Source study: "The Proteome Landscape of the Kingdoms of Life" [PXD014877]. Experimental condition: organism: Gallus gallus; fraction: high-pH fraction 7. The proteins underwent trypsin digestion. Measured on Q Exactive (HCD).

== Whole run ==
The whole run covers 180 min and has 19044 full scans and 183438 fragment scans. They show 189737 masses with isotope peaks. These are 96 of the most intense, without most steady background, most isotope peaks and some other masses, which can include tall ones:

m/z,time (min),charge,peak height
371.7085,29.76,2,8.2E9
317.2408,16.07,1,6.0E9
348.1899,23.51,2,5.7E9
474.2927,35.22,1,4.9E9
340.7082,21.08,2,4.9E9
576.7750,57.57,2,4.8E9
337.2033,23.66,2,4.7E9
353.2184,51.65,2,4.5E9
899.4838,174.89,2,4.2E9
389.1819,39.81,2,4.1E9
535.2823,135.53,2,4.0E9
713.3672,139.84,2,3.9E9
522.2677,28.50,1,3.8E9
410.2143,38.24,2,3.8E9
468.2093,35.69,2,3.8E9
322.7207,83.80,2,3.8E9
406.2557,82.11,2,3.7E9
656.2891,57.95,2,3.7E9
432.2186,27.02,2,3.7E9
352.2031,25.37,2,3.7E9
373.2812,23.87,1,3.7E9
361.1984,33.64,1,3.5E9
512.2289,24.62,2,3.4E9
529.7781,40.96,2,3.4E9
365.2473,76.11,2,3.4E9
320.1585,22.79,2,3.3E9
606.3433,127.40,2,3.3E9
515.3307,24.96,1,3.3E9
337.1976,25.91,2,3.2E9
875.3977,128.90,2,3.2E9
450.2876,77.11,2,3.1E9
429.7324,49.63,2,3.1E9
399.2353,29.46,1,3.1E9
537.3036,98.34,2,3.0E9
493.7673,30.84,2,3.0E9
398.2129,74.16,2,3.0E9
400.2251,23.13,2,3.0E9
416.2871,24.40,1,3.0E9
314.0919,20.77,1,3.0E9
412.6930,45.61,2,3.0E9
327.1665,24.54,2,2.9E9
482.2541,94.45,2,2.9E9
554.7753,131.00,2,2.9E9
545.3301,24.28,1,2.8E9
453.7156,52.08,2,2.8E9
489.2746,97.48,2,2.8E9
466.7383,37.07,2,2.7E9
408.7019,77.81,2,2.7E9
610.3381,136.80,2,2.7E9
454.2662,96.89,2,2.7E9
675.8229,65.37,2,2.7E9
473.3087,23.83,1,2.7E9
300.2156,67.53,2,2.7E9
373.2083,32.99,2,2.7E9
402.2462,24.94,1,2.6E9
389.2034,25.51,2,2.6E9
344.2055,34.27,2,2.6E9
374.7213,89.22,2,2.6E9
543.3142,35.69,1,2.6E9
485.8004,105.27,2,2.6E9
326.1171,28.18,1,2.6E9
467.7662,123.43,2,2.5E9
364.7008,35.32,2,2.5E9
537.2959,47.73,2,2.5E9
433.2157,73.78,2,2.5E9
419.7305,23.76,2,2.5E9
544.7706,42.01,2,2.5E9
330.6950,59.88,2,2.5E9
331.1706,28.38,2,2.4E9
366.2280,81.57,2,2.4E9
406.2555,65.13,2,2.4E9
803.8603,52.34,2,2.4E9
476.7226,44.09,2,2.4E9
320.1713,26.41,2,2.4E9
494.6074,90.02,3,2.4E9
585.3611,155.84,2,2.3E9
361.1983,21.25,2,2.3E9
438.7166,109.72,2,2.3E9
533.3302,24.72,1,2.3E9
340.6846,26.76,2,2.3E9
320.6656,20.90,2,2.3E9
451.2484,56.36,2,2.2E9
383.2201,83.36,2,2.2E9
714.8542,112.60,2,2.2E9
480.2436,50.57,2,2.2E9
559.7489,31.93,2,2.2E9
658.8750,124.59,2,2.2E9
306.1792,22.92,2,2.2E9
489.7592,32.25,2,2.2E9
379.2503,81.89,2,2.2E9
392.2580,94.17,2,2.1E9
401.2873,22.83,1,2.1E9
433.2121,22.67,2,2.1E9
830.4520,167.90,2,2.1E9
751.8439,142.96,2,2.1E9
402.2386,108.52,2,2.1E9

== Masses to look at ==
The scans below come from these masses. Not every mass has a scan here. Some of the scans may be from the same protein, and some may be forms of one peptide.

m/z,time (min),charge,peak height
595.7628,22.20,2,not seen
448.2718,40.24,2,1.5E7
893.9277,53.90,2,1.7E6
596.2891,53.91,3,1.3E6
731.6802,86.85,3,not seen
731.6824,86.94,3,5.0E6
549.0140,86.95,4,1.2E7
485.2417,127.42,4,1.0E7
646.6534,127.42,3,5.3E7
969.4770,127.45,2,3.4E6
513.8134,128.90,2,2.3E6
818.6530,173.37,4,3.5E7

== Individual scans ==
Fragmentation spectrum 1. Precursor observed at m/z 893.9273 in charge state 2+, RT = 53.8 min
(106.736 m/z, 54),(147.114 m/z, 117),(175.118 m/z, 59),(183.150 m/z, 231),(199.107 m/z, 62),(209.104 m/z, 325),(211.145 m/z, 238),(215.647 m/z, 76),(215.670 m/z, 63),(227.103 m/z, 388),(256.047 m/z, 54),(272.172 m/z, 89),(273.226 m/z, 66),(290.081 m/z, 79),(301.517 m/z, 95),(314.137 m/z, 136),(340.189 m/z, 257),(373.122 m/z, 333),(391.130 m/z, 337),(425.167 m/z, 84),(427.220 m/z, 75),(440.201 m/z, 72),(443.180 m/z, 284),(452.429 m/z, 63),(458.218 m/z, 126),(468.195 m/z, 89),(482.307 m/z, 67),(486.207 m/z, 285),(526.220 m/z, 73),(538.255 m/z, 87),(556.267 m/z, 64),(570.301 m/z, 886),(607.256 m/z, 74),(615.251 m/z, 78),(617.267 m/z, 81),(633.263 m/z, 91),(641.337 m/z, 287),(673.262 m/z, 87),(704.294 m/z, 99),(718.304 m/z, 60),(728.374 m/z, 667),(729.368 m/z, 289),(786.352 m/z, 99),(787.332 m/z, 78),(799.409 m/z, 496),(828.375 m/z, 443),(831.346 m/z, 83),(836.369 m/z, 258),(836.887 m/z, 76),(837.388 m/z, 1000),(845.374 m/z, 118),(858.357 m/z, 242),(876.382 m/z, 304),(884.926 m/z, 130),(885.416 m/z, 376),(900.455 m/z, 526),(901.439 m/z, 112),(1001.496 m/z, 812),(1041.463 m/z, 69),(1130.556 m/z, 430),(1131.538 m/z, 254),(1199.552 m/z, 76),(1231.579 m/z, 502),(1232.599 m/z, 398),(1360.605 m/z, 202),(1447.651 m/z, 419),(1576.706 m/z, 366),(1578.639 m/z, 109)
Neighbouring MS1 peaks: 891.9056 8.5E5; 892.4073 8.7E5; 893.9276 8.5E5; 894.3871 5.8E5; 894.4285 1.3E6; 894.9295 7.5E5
Assignments:
  175.118 y1
  183.150 a2
  199.107 internal PE-28
  211.145 b2
  227.103 internal PE
  272.172 y2
  314.137 internal PES
  340.189 b3
  427.220 b4
  443.180 internal PESE
  538.255 b5-18
  556.267 b5
  570.301 y5
  641.337 y6
  728.374 y7
  786.352 b7
  799.409 y8
  828.375 y16-18^2
  837.388 y16^2
  884.926 parent-18^2
  885.416 parent-17^2
  900.455 y9
  1001.496 y10
  1041.463 b10-18
  1130.556 y11
  1199.552 b12-18
  1231.579 y12
  1447.651 y14
  1576.706 y15
Candidate sequences:
1. IPESETETTASAPNSPR (prob. 99%)
Protein: SOS Ras/Rac guanine nucleotide exchange factor 1 (SOS1, A0A8V0Z7G5)

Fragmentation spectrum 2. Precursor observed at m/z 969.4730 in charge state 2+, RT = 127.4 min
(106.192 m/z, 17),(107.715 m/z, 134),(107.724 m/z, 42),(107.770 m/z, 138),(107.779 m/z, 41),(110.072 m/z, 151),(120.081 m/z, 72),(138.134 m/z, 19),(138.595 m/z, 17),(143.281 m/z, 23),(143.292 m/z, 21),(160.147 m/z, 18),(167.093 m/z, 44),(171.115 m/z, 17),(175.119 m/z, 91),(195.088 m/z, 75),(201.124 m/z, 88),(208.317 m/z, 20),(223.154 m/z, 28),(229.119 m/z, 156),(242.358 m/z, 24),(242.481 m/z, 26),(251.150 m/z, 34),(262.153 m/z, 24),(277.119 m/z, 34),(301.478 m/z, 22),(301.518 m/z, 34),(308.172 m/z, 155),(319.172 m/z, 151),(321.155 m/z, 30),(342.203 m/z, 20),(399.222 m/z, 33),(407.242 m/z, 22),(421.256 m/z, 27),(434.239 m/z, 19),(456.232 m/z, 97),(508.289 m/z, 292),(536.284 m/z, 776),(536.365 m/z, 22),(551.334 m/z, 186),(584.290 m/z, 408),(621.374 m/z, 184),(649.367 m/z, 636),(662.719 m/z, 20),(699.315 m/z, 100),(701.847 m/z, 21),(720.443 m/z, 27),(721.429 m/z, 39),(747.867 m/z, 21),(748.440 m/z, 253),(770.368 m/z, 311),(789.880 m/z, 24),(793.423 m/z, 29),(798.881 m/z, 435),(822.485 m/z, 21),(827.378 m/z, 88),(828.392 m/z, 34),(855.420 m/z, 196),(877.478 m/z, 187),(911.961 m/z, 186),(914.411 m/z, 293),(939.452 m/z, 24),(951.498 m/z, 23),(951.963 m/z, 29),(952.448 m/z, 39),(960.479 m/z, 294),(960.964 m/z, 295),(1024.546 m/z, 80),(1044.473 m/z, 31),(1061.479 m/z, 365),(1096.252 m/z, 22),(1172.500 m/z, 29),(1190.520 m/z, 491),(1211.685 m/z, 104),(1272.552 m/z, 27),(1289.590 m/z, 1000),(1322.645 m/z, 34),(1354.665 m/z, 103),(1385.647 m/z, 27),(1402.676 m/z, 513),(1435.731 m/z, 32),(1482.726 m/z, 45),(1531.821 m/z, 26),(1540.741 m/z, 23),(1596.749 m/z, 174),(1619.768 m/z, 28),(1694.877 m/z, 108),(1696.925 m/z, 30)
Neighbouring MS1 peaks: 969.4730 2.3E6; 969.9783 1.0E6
Assignments:
  110.072 imm(H)
  120.081 imm(F)
  167.093 internal GH-28
  171.115 internal IG
  175.119 y1
  195.088 internal GH
  201.124 a2
  223.154 internal HI-28
  229.119 b2
  251.150 internal HI
  262.153 y2
  277.119 internal EF
  308.172 internal IGH
  319.172 y3
  342.203 b3
  399.222 b4
  407.242 internal GHIV
  421.256 internal LIGH
  456.232 y4
  508.289 a5
  536.284 b5
  584.290 y5
  621.374 a6
  649.367 b6
  699.315 y6
  701.847 y12^2
  720.443 a7
  748.440 b7
  770.368 y13^2
  789.880 y14-18^2
  798.881 y14^2
  827.378 y7
  855.420 y15^2
  877.478 b8
  911.961 y16^2
  914.411 y8
  960.479 parent-18^2
  960.964 parent-17^2
  1024.546 b9
  1061.479 y9
  1172.500 y10-18
  1190.520 y10
  1272.552 y11-17
  1289.590 y11
  1354.665 b12
  1385.647 y12-17
  1402.676 y12
  1482.726 b13
  1596.749 y14
  1619.768 b14
Candidate sequences:
1. DLIGHIVEFSQDQHGSR (prob. 99%)
Protein: Pumilio RNA binding family member 2 (PUM2, A0A8V0XR72)

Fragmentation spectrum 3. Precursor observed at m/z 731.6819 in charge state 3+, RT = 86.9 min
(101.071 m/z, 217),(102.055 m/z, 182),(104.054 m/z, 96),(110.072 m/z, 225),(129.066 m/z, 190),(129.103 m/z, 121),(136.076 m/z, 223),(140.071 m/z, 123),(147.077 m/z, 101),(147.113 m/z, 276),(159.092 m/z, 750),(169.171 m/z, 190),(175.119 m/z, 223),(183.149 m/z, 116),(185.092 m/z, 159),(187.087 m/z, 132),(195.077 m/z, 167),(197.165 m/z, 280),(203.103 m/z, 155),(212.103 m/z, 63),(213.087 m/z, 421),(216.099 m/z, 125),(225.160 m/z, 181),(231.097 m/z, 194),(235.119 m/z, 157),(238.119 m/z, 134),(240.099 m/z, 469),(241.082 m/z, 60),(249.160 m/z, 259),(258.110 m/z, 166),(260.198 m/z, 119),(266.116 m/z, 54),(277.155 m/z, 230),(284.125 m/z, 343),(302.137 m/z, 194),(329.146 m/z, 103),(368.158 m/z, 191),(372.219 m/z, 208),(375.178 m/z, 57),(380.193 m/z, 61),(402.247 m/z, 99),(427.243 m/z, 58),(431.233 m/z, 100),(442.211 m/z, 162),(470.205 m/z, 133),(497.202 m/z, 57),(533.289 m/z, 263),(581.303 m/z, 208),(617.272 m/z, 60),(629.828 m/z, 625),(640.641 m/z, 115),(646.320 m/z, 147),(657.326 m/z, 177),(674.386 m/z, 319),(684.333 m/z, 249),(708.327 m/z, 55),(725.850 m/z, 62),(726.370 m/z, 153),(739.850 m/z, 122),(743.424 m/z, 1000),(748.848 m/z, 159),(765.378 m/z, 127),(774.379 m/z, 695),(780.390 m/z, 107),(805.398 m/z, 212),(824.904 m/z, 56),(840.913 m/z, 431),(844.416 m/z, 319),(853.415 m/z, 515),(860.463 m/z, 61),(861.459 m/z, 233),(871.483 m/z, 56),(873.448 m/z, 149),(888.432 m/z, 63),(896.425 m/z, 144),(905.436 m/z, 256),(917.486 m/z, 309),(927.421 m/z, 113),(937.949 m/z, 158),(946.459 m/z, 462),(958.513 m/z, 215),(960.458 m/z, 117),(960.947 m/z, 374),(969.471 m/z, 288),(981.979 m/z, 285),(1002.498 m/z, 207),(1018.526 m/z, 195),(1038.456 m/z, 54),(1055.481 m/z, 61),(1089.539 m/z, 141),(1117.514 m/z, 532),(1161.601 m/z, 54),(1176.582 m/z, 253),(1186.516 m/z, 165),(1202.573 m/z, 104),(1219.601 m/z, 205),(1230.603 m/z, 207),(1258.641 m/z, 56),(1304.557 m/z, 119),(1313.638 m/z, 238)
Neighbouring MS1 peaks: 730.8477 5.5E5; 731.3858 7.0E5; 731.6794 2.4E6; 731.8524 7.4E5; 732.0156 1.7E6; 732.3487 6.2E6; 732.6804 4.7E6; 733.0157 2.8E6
Assignments:
  101.071 imm(Q)
  102.055 a1
  104.054 imm(M)
  110.072 imm(H)
  159.092 imm(W)
  175.119 y1
  203.103 a2
  213.087 b2-18
  216.099 internal SQ
  231.097 b2
  235.119 internal PH
  284.125 b3-18
  302.137 b3
  372.219 y6^2
  402.247 y3
  442.211 internal WGTP
  470.205 b4-18
  533.289 y4
  657.326 y11^2
  725.850 y12^2
  743.424 y6
  765.378 y13-18^2
  774.379 y13^2
  824.904 y14^2
  844.416 y15-18^2
  853.415 y15^2
  871.483 y7
  937.949 y16-17^2
  946.459 y16^2
  958.513 y8
  981.979 y17^2
  1089.539 y9
  1176.582 y10
  1304.557 b12-18
  1313.638 y11
Candidate sequences:
1. ETAWGTPHHSMSQPIMVQR (prob. 99%)
Protein: Pumilio RNA binding family member 2 (PUM2, A0A8V0XR72)

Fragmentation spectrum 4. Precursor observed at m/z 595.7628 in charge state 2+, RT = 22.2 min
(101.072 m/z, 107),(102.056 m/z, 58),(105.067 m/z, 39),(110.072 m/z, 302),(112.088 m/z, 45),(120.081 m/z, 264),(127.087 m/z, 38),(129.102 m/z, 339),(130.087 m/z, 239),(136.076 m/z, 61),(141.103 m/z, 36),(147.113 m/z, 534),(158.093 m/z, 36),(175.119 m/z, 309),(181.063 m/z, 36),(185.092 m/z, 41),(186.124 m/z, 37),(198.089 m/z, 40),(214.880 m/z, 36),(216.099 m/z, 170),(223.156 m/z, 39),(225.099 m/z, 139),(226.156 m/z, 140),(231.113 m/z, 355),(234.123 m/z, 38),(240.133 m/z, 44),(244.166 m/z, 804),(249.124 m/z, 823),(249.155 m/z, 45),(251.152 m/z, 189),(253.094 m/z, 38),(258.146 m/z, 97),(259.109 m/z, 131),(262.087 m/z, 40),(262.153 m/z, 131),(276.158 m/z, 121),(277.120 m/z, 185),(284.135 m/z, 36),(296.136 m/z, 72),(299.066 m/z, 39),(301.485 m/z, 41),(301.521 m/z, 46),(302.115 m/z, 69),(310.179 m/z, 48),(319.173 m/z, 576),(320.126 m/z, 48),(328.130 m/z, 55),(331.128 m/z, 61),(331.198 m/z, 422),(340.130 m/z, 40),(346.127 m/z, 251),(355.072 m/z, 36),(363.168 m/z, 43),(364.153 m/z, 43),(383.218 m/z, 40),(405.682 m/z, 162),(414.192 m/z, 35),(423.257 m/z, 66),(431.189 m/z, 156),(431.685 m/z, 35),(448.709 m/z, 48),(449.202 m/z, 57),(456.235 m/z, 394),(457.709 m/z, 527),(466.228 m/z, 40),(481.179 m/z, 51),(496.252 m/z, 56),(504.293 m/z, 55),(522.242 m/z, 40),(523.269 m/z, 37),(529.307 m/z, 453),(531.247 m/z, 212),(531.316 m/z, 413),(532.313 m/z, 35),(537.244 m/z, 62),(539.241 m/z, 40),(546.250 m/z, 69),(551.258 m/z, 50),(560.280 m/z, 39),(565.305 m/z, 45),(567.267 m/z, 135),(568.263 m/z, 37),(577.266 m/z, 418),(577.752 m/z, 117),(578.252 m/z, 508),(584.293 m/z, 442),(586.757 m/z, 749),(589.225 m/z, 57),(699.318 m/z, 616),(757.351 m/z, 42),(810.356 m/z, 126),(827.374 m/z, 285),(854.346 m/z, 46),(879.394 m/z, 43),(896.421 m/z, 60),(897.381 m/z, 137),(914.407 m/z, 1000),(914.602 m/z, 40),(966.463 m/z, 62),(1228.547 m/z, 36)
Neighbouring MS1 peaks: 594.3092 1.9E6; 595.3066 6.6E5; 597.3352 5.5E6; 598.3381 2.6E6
Relative to scan 2, the neutral mass is about 747.42 Da lighter. Shared peaks include scan 2's y1, y2, y3, y4, y5, y6, y7 and y8. Moved by the same mass: scan 2's b9 to 277.120 (b2 here).
Assignments:
  101.072 imm(Q)
  102.056 a1
  110.072 imm(H)
  112.088 imm(R-17)
  120.081 imm(F)
  158.093 y1-17
  175.119 y1
  198.089 internal SQ-18
  216.099 internal SQ
  249.124 a2
  259.109 b2-18
  262.153 y2
  277.120 b2
  284.135 y5-17^2
  319.173 y3
  331.128 internal SQD
  363.168 internal FSQ
  364.153 b3
  405.682 y7-17^2
  414.192 y7^2
  448.709 y8-18^2
  449.202 y8-17^2
  456.235 y4
  457.709 y8^2
  522.242 y9-18^2
  531.247 y9^2
  567.267 y5-17
  584.293 y5
  586.757 parent-18^2
  589.225 b5-18
  699.318 y6
  810.356 y7-17
  827.374 y7
  854.346 b7-18
  897.381 y8-17
  914.407 y8
Candidate sequences:
1. EFSQDQHGSR (prob. 99%)
Protein: Pumilio RNA binding family member 2 (PUM2, A0A8V0XR72) (or a close relative)

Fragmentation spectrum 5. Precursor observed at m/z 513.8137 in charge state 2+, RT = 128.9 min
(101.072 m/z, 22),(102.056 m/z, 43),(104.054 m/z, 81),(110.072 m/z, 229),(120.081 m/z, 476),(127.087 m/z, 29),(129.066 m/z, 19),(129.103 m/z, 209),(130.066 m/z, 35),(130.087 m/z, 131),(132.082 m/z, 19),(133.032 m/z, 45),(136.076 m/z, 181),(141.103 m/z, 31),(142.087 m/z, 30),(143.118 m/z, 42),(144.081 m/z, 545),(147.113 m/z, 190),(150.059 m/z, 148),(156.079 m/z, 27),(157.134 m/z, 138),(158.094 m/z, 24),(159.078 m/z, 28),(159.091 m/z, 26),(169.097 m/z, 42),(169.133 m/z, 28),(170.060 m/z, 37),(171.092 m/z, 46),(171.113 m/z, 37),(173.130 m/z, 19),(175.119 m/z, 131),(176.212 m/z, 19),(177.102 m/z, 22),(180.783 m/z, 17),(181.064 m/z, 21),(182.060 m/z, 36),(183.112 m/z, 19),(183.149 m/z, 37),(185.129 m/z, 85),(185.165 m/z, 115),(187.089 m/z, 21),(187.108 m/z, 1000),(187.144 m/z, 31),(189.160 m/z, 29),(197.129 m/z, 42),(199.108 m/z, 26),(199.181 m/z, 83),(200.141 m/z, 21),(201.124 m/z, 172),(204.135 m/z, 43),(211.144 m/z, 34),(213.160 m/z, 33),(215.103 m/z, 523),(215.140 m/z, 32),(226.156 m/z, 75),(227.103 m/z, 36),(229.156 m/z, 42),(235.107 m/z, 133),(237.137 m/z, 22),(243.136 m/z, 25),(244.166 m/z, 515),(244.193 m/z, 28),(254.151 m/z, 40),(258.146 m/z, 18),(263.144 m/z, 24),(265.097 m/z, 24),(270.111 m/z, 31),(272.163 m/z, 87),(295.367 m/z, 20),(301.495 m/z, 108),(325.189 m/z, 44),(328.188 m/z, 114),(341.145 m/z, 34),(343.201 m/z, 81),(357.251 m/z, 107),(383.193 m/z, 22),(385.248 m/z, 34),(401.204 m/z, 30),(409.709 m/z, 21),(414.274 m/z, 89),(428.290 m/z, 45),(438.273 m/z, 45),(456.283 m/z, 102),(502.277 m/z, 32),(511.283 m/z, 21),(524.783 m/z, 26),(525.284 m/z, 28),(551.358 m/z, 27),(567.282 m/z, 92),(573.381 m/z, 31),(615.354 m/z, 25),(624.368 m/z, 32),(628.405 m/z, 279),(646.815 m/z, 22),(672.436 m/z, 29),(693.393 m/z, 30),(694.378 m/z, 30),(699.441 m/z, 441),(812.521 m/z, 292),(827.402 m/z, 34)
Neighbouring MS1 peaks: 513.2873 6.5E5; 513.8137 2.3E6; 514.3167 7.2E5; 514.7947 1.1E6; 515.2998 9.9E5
Assignments:
  129.103 y1-18
  130.087 y1-17
  147.113 y1
  187.108 a2
  215.103 b2
  226.156 y2-18
  244.166 y2
  254.151 internal GTL-18
  272.163 internal GTL
  328.188 b3
  357.251 y3
  385.248 internal GTLL
  628.405 y6
  699.441 y7
  812.521 y8
Candidate sequences:
1. DVLAGTLLPK (prob. 80%)
2. other (prob. 20%)
Protein: Lines homolog 1 (LINS1, A0A8V0Z238), if the peptide is right

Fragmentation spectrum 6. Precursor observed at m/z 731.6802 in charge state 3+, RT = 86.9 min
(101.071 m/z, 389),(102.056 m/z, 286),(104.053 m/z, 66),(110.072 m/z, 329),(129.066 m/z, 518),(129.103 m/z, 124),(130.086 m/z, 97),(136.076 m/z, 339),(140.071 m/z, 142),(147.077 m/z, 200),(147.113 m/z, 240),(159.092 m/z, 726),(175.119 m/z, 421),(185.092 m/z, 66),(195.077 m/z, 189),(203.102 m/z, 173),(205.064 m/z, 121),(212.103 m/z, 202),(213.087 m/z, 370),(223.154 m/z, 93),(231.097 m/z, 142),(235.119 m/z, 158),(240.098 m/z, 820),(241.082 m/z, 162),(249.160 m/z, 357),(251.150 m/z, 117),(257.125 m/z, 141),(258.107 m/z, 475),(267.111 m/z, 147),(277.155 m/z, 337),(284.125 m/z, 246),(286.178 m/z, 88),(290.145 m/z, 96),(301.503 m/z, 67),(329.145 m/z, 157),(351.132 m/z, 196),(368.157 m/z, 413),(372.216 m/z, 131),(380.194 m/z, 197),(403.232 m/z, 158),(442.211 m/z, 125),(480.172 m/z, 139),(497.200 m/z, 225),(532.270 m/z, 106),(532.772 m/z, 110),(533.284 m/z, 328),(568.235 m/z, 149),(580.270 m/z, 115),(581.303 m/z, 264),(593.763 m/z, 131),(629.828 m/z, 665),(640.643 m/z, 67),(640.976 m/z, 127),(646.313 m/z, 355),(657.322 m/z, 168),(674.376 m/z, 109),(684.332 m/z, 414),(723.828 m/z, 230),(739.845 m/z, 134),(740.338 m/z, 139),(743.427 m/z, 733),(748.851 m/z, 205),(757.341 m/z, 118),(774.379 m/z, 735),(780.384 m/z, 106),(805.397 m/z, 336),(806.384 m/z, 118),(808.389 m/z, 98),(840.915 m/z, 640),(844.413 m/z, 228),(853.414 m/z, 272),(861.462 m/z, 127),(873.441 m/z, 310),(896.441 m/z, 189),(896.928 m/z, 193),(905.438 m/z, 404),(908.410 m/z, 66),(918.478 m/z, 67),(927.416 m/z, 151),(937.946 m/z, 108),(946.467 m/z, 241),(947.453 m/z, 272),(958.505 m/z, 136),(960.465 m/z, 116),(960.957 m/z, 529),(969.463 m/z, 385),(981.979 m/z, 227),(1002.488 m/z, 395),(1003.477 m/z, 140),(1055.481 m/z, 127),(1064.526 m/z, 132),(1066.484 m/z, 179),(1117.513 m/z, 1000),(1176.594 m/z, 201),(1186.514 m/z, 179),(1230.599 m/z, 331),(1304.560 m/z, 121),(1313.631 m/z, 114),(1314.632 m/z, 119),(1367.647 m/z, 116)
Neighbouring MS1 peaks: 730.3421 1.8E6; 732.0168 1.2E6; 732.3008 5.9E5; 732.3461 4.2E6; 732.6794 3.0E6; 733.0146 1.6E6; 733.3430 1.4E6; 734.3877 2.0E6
The same precursor as scan 3 and at about the same time. Shared peaks include that scan's y8, y10, y11, y11^2, y13^2, y15^2, y16^2 and y17^2.
Assignments:
  101.071 imm(Q)
  102.056 a1
  104.053 imm(M)
  110.072 imm(H)
  159.092 imm(W)
  175.119 y1
  203.102 a2
  213.087 b2-18
  231.097 b2
  284.125 b3-18
  372.216 y6^2
  442.211 internal WGTP
  533.284 y4
  657.322 y11^2
  743.427 y6
  774.379 y13^2
  844.413 y15-18^2
  853.414 y15^2
  937.946 y16-17^2
  946.467 y16^2
  958.505 y8
  981.979 y17^2
  1176.594 y10
  1304.560 b12-18
  1313.631 y11
  1314.632 y11 iso1
Candidate sequences:
1. ETAWGTPHHSMSQPIMVQR (prob. 99%)
Protein: Pumilio RNA binding family member 2 (PUM2, A0A8V0XR72)

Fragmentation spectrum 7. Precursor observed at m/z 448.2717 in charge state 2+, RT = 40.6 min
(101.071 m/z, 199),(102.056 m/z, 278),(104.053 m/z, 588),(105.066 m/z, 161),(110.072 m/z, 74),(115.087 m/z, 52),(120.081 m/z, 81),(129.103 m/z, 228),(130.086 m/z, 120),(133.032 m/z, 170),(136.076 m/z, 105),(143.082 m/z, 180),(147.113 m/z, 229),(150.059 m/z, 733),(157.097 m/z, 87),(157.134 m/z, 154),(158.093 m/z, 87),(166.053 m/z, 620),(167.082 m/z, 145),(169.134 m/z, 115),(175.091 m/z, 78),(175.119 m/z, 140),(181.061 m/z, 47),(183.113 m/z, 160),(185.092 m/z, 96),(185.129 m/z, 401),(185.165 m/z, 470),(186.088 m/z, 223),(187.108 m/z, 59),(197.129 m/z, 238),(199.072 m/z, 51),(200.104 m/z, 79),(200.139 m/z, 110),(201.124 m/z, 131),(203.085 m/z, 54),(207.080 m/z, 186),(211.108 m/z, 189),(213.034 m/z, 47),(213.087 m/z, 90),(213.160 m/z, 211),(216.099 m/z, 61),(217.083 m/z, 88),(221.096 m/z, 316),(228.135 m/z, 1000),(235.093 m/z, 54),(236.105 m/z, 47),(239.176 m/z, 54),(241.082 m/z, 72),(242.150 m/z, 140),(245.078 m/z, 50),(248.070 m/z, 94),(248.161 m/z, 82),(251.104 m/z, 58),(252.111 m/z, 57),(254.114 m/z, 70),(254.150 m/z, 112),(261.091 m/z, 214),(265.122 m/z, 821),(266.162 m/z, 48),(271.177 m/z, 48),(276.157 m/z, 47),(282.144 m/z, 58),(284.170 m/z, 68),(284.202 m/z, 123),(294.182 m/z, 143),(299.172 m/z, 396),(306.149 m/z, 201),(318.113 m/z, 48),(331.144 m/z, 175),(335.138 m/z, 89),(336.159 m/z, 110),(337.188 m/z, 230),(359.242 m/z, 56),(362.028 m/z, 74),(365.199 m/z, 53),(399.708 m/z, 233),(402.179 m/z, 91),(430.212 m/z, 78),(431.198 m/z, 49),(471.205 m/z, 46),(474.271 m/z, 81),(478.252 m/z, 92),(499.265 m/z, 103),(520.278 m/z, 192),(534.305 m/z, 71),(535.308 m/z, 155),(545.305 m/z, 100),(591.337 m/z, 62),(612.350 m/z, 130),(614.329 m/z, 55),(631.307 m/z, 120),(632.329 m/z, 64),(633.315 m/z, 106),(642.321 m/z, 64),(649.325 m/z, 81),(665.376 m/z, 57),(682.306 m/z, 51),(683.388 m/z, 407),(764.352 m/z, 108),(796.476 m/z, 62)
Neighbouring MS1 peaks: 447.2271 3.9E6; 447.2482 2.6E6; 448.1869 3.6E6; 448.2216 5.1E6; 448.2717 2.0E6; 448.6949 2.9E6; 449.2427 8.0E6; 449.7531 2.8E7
Assignments:
  101.071 imm(Q)
  110.072 imm(H)
  129.103 y1-18
  130.086 y1-17
  147.113 y1
  185.165 a2
  213.160 b2
  266.162 y2-18
  284.170 y2
  284.202 b3
  499.265 y4
  612.350 y5
  665.376 y6-18
  683.388 y6
  796.476 y7
Candidate sequences:
1. VLALSQHK (prob. 85%)
2. other (prob. 15%)
Protein: Pumilio RNA binding family member 2 (PUM2, A0A8V0XR72)

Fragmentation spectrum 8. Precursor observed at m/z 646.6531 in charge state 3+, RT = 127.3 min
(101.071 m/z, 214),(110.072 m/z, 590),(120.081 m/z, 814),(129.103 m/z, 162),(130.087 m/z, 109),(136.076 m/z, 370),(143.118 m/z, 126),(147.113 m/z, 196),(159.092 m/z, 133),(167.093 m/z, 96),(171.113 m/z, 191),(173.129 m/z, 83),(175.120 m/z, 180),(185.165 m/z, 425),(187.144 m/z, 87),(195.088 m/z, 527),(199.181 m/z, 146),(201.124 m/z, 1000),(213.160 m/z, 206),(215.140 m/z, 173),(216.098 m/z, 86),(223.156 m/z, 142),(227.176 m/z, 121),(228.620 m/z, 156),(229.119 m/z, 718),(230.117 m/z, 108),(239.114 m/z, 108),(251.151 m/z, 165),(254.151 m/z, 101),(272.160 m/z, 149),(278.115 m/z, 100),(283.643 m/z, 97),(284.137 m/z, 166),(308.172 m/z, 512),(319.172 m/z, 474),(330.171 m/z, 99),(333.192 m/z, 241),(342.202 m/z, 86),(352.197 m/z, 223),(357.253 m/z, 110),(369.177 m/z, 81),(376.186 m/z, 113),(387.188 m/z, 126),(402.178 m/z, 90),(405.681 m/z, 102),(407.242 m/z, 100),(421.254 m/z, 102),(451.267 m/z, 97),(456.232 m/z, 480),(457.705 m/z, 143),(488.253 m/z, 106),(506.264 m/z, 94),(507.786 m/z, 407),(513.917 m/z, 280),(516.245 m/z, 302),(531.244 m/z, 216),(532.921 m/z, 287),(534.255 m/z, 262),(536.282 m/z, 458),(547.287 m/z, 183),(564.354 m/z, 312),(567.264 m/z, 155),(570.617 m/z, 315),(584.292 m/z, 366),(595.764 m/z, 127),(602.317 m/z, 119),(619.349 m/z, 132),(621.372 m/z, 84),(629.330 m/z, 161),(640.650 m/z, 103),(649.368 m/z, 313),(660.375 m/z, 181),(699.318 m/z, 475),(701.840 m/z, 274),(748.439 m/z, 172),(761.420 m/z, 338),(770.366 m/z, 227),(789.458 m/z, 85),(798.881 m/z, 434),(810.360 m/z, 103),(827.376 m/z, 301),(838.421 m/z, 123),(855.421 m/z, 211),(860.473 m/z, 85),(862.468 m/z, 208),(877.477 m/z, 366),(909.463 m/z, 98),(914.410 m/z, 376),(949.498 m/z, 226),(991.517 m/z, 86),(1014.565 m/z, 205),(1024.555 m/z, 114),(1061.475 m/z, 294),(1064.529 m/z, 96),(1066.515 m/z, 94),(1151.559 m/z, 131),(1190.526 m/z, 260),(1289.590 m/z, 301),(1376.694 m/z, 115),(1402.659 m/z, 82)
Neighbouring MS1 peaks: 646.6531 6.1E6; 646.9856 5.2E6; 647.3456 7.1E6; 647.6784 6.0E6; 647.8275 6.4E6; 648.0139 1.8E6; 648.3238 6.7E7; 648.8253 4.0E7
Same neutral mass as scan 2, at another charge and at about the same time. The peaks in common include scan 2's y9, y10, y11, y12, y12^2, y13^2, y14^2 and y15^2.
Assignments:
  101.071 imm(Q)
  110.072 imm(H)
  120.081 imm(F)
  143.118 internal IG-28
  167.093 internal GH-28
  171.113 internal IG
  175.120 y1
  185.165 internal IV-28
  195.088 internal GH
  199.181 internal LI-28
  201.124 a2
  213.160 internal IV
  216.098 internal SQ
  223.156 internal HI-28
  227.176 internal LI
  228.620 y4^2
  229.119 b2
  251.151 internal HI
  283.643 y5-18^2
  284.137 y5-17^2
  308.172 internal IGH
  319.172 y3
  342.202 b3
  376.186 internal VEF
  405.681 y7-17^2
  407.242 internal GHIV
  421.254 internal LIGH
  456.232 y4
  457.705 y8^2
  531.244 y9^2
  532.921 y14^3
  536.282 b5
  547.287 b10-18^2
  567.264 y5-17
  570.617 y15^3
  584.292 y5
  595.764 y10^2
  621.372 a6
  640.650 parent-18^3
  649.368 b6
  699.318 y6
  701.840 y12^2
  748.439 b7
  770.366 y13^2
  798.881 y14^2
  810.360 y7-17
  827.376 y7
  855.421 y15^2
  877.477 b8
  914.410 y8
  1024.555 b9
  1061.475 y9
  1190.526 y10
  1289.590 y11
  1402.659 y12
Candidate sequences:
1. DLIGHIVEFSQDQHGSR (prob. 99%)
Protein: Pumilio RNA binding family member 2 (PUM2, A0A8V0XR72)

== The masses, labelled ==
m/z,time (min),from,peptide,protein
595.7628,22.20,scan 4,EFSQDQHGSR,PUM2 (or a close relative)
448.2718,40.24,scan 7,VLALSQHK,PUM2
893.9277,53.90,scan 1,IPESETETTASAPNSPR,SOS1
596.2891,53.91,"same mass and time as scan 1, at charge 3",IPESETETTASAPNSPR,SOS1
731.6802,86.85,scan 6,ETAWGTPHHSMSQPIMVQR,PUM2
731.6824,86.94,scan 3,ETAWGTPHHSMSQPIMVQR,PUM2
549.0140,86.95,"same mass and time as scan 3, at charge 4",ETAWGTPHHSMSQPIMVQR,PUM2
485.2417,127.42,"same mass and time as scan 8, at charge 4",DLIGHIVEFSQDQHGSR,PUM2
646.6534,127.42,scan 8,DLIGHIVEFSQDQHGSR,PUM2
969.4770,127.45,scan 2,DLIGHIVEFSQDQHGSR,PUM2
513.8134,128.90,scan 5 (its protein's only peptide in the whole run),DVLAGTLLPK (uncertain),"LINS1, if the peptide is right (rests on one peptide)"
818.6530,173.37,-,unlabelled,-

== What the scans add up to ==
- Scans 2, 3, 4, 6, 7 and 8: 4 peptides of Pumilio RNA binding family member 2 (PUM2, A0A8V0XR72). These scans cover residues 46-64, 724-740 and 947-954 of its 1064 residues. 1 of the peptides could also come from a close relative.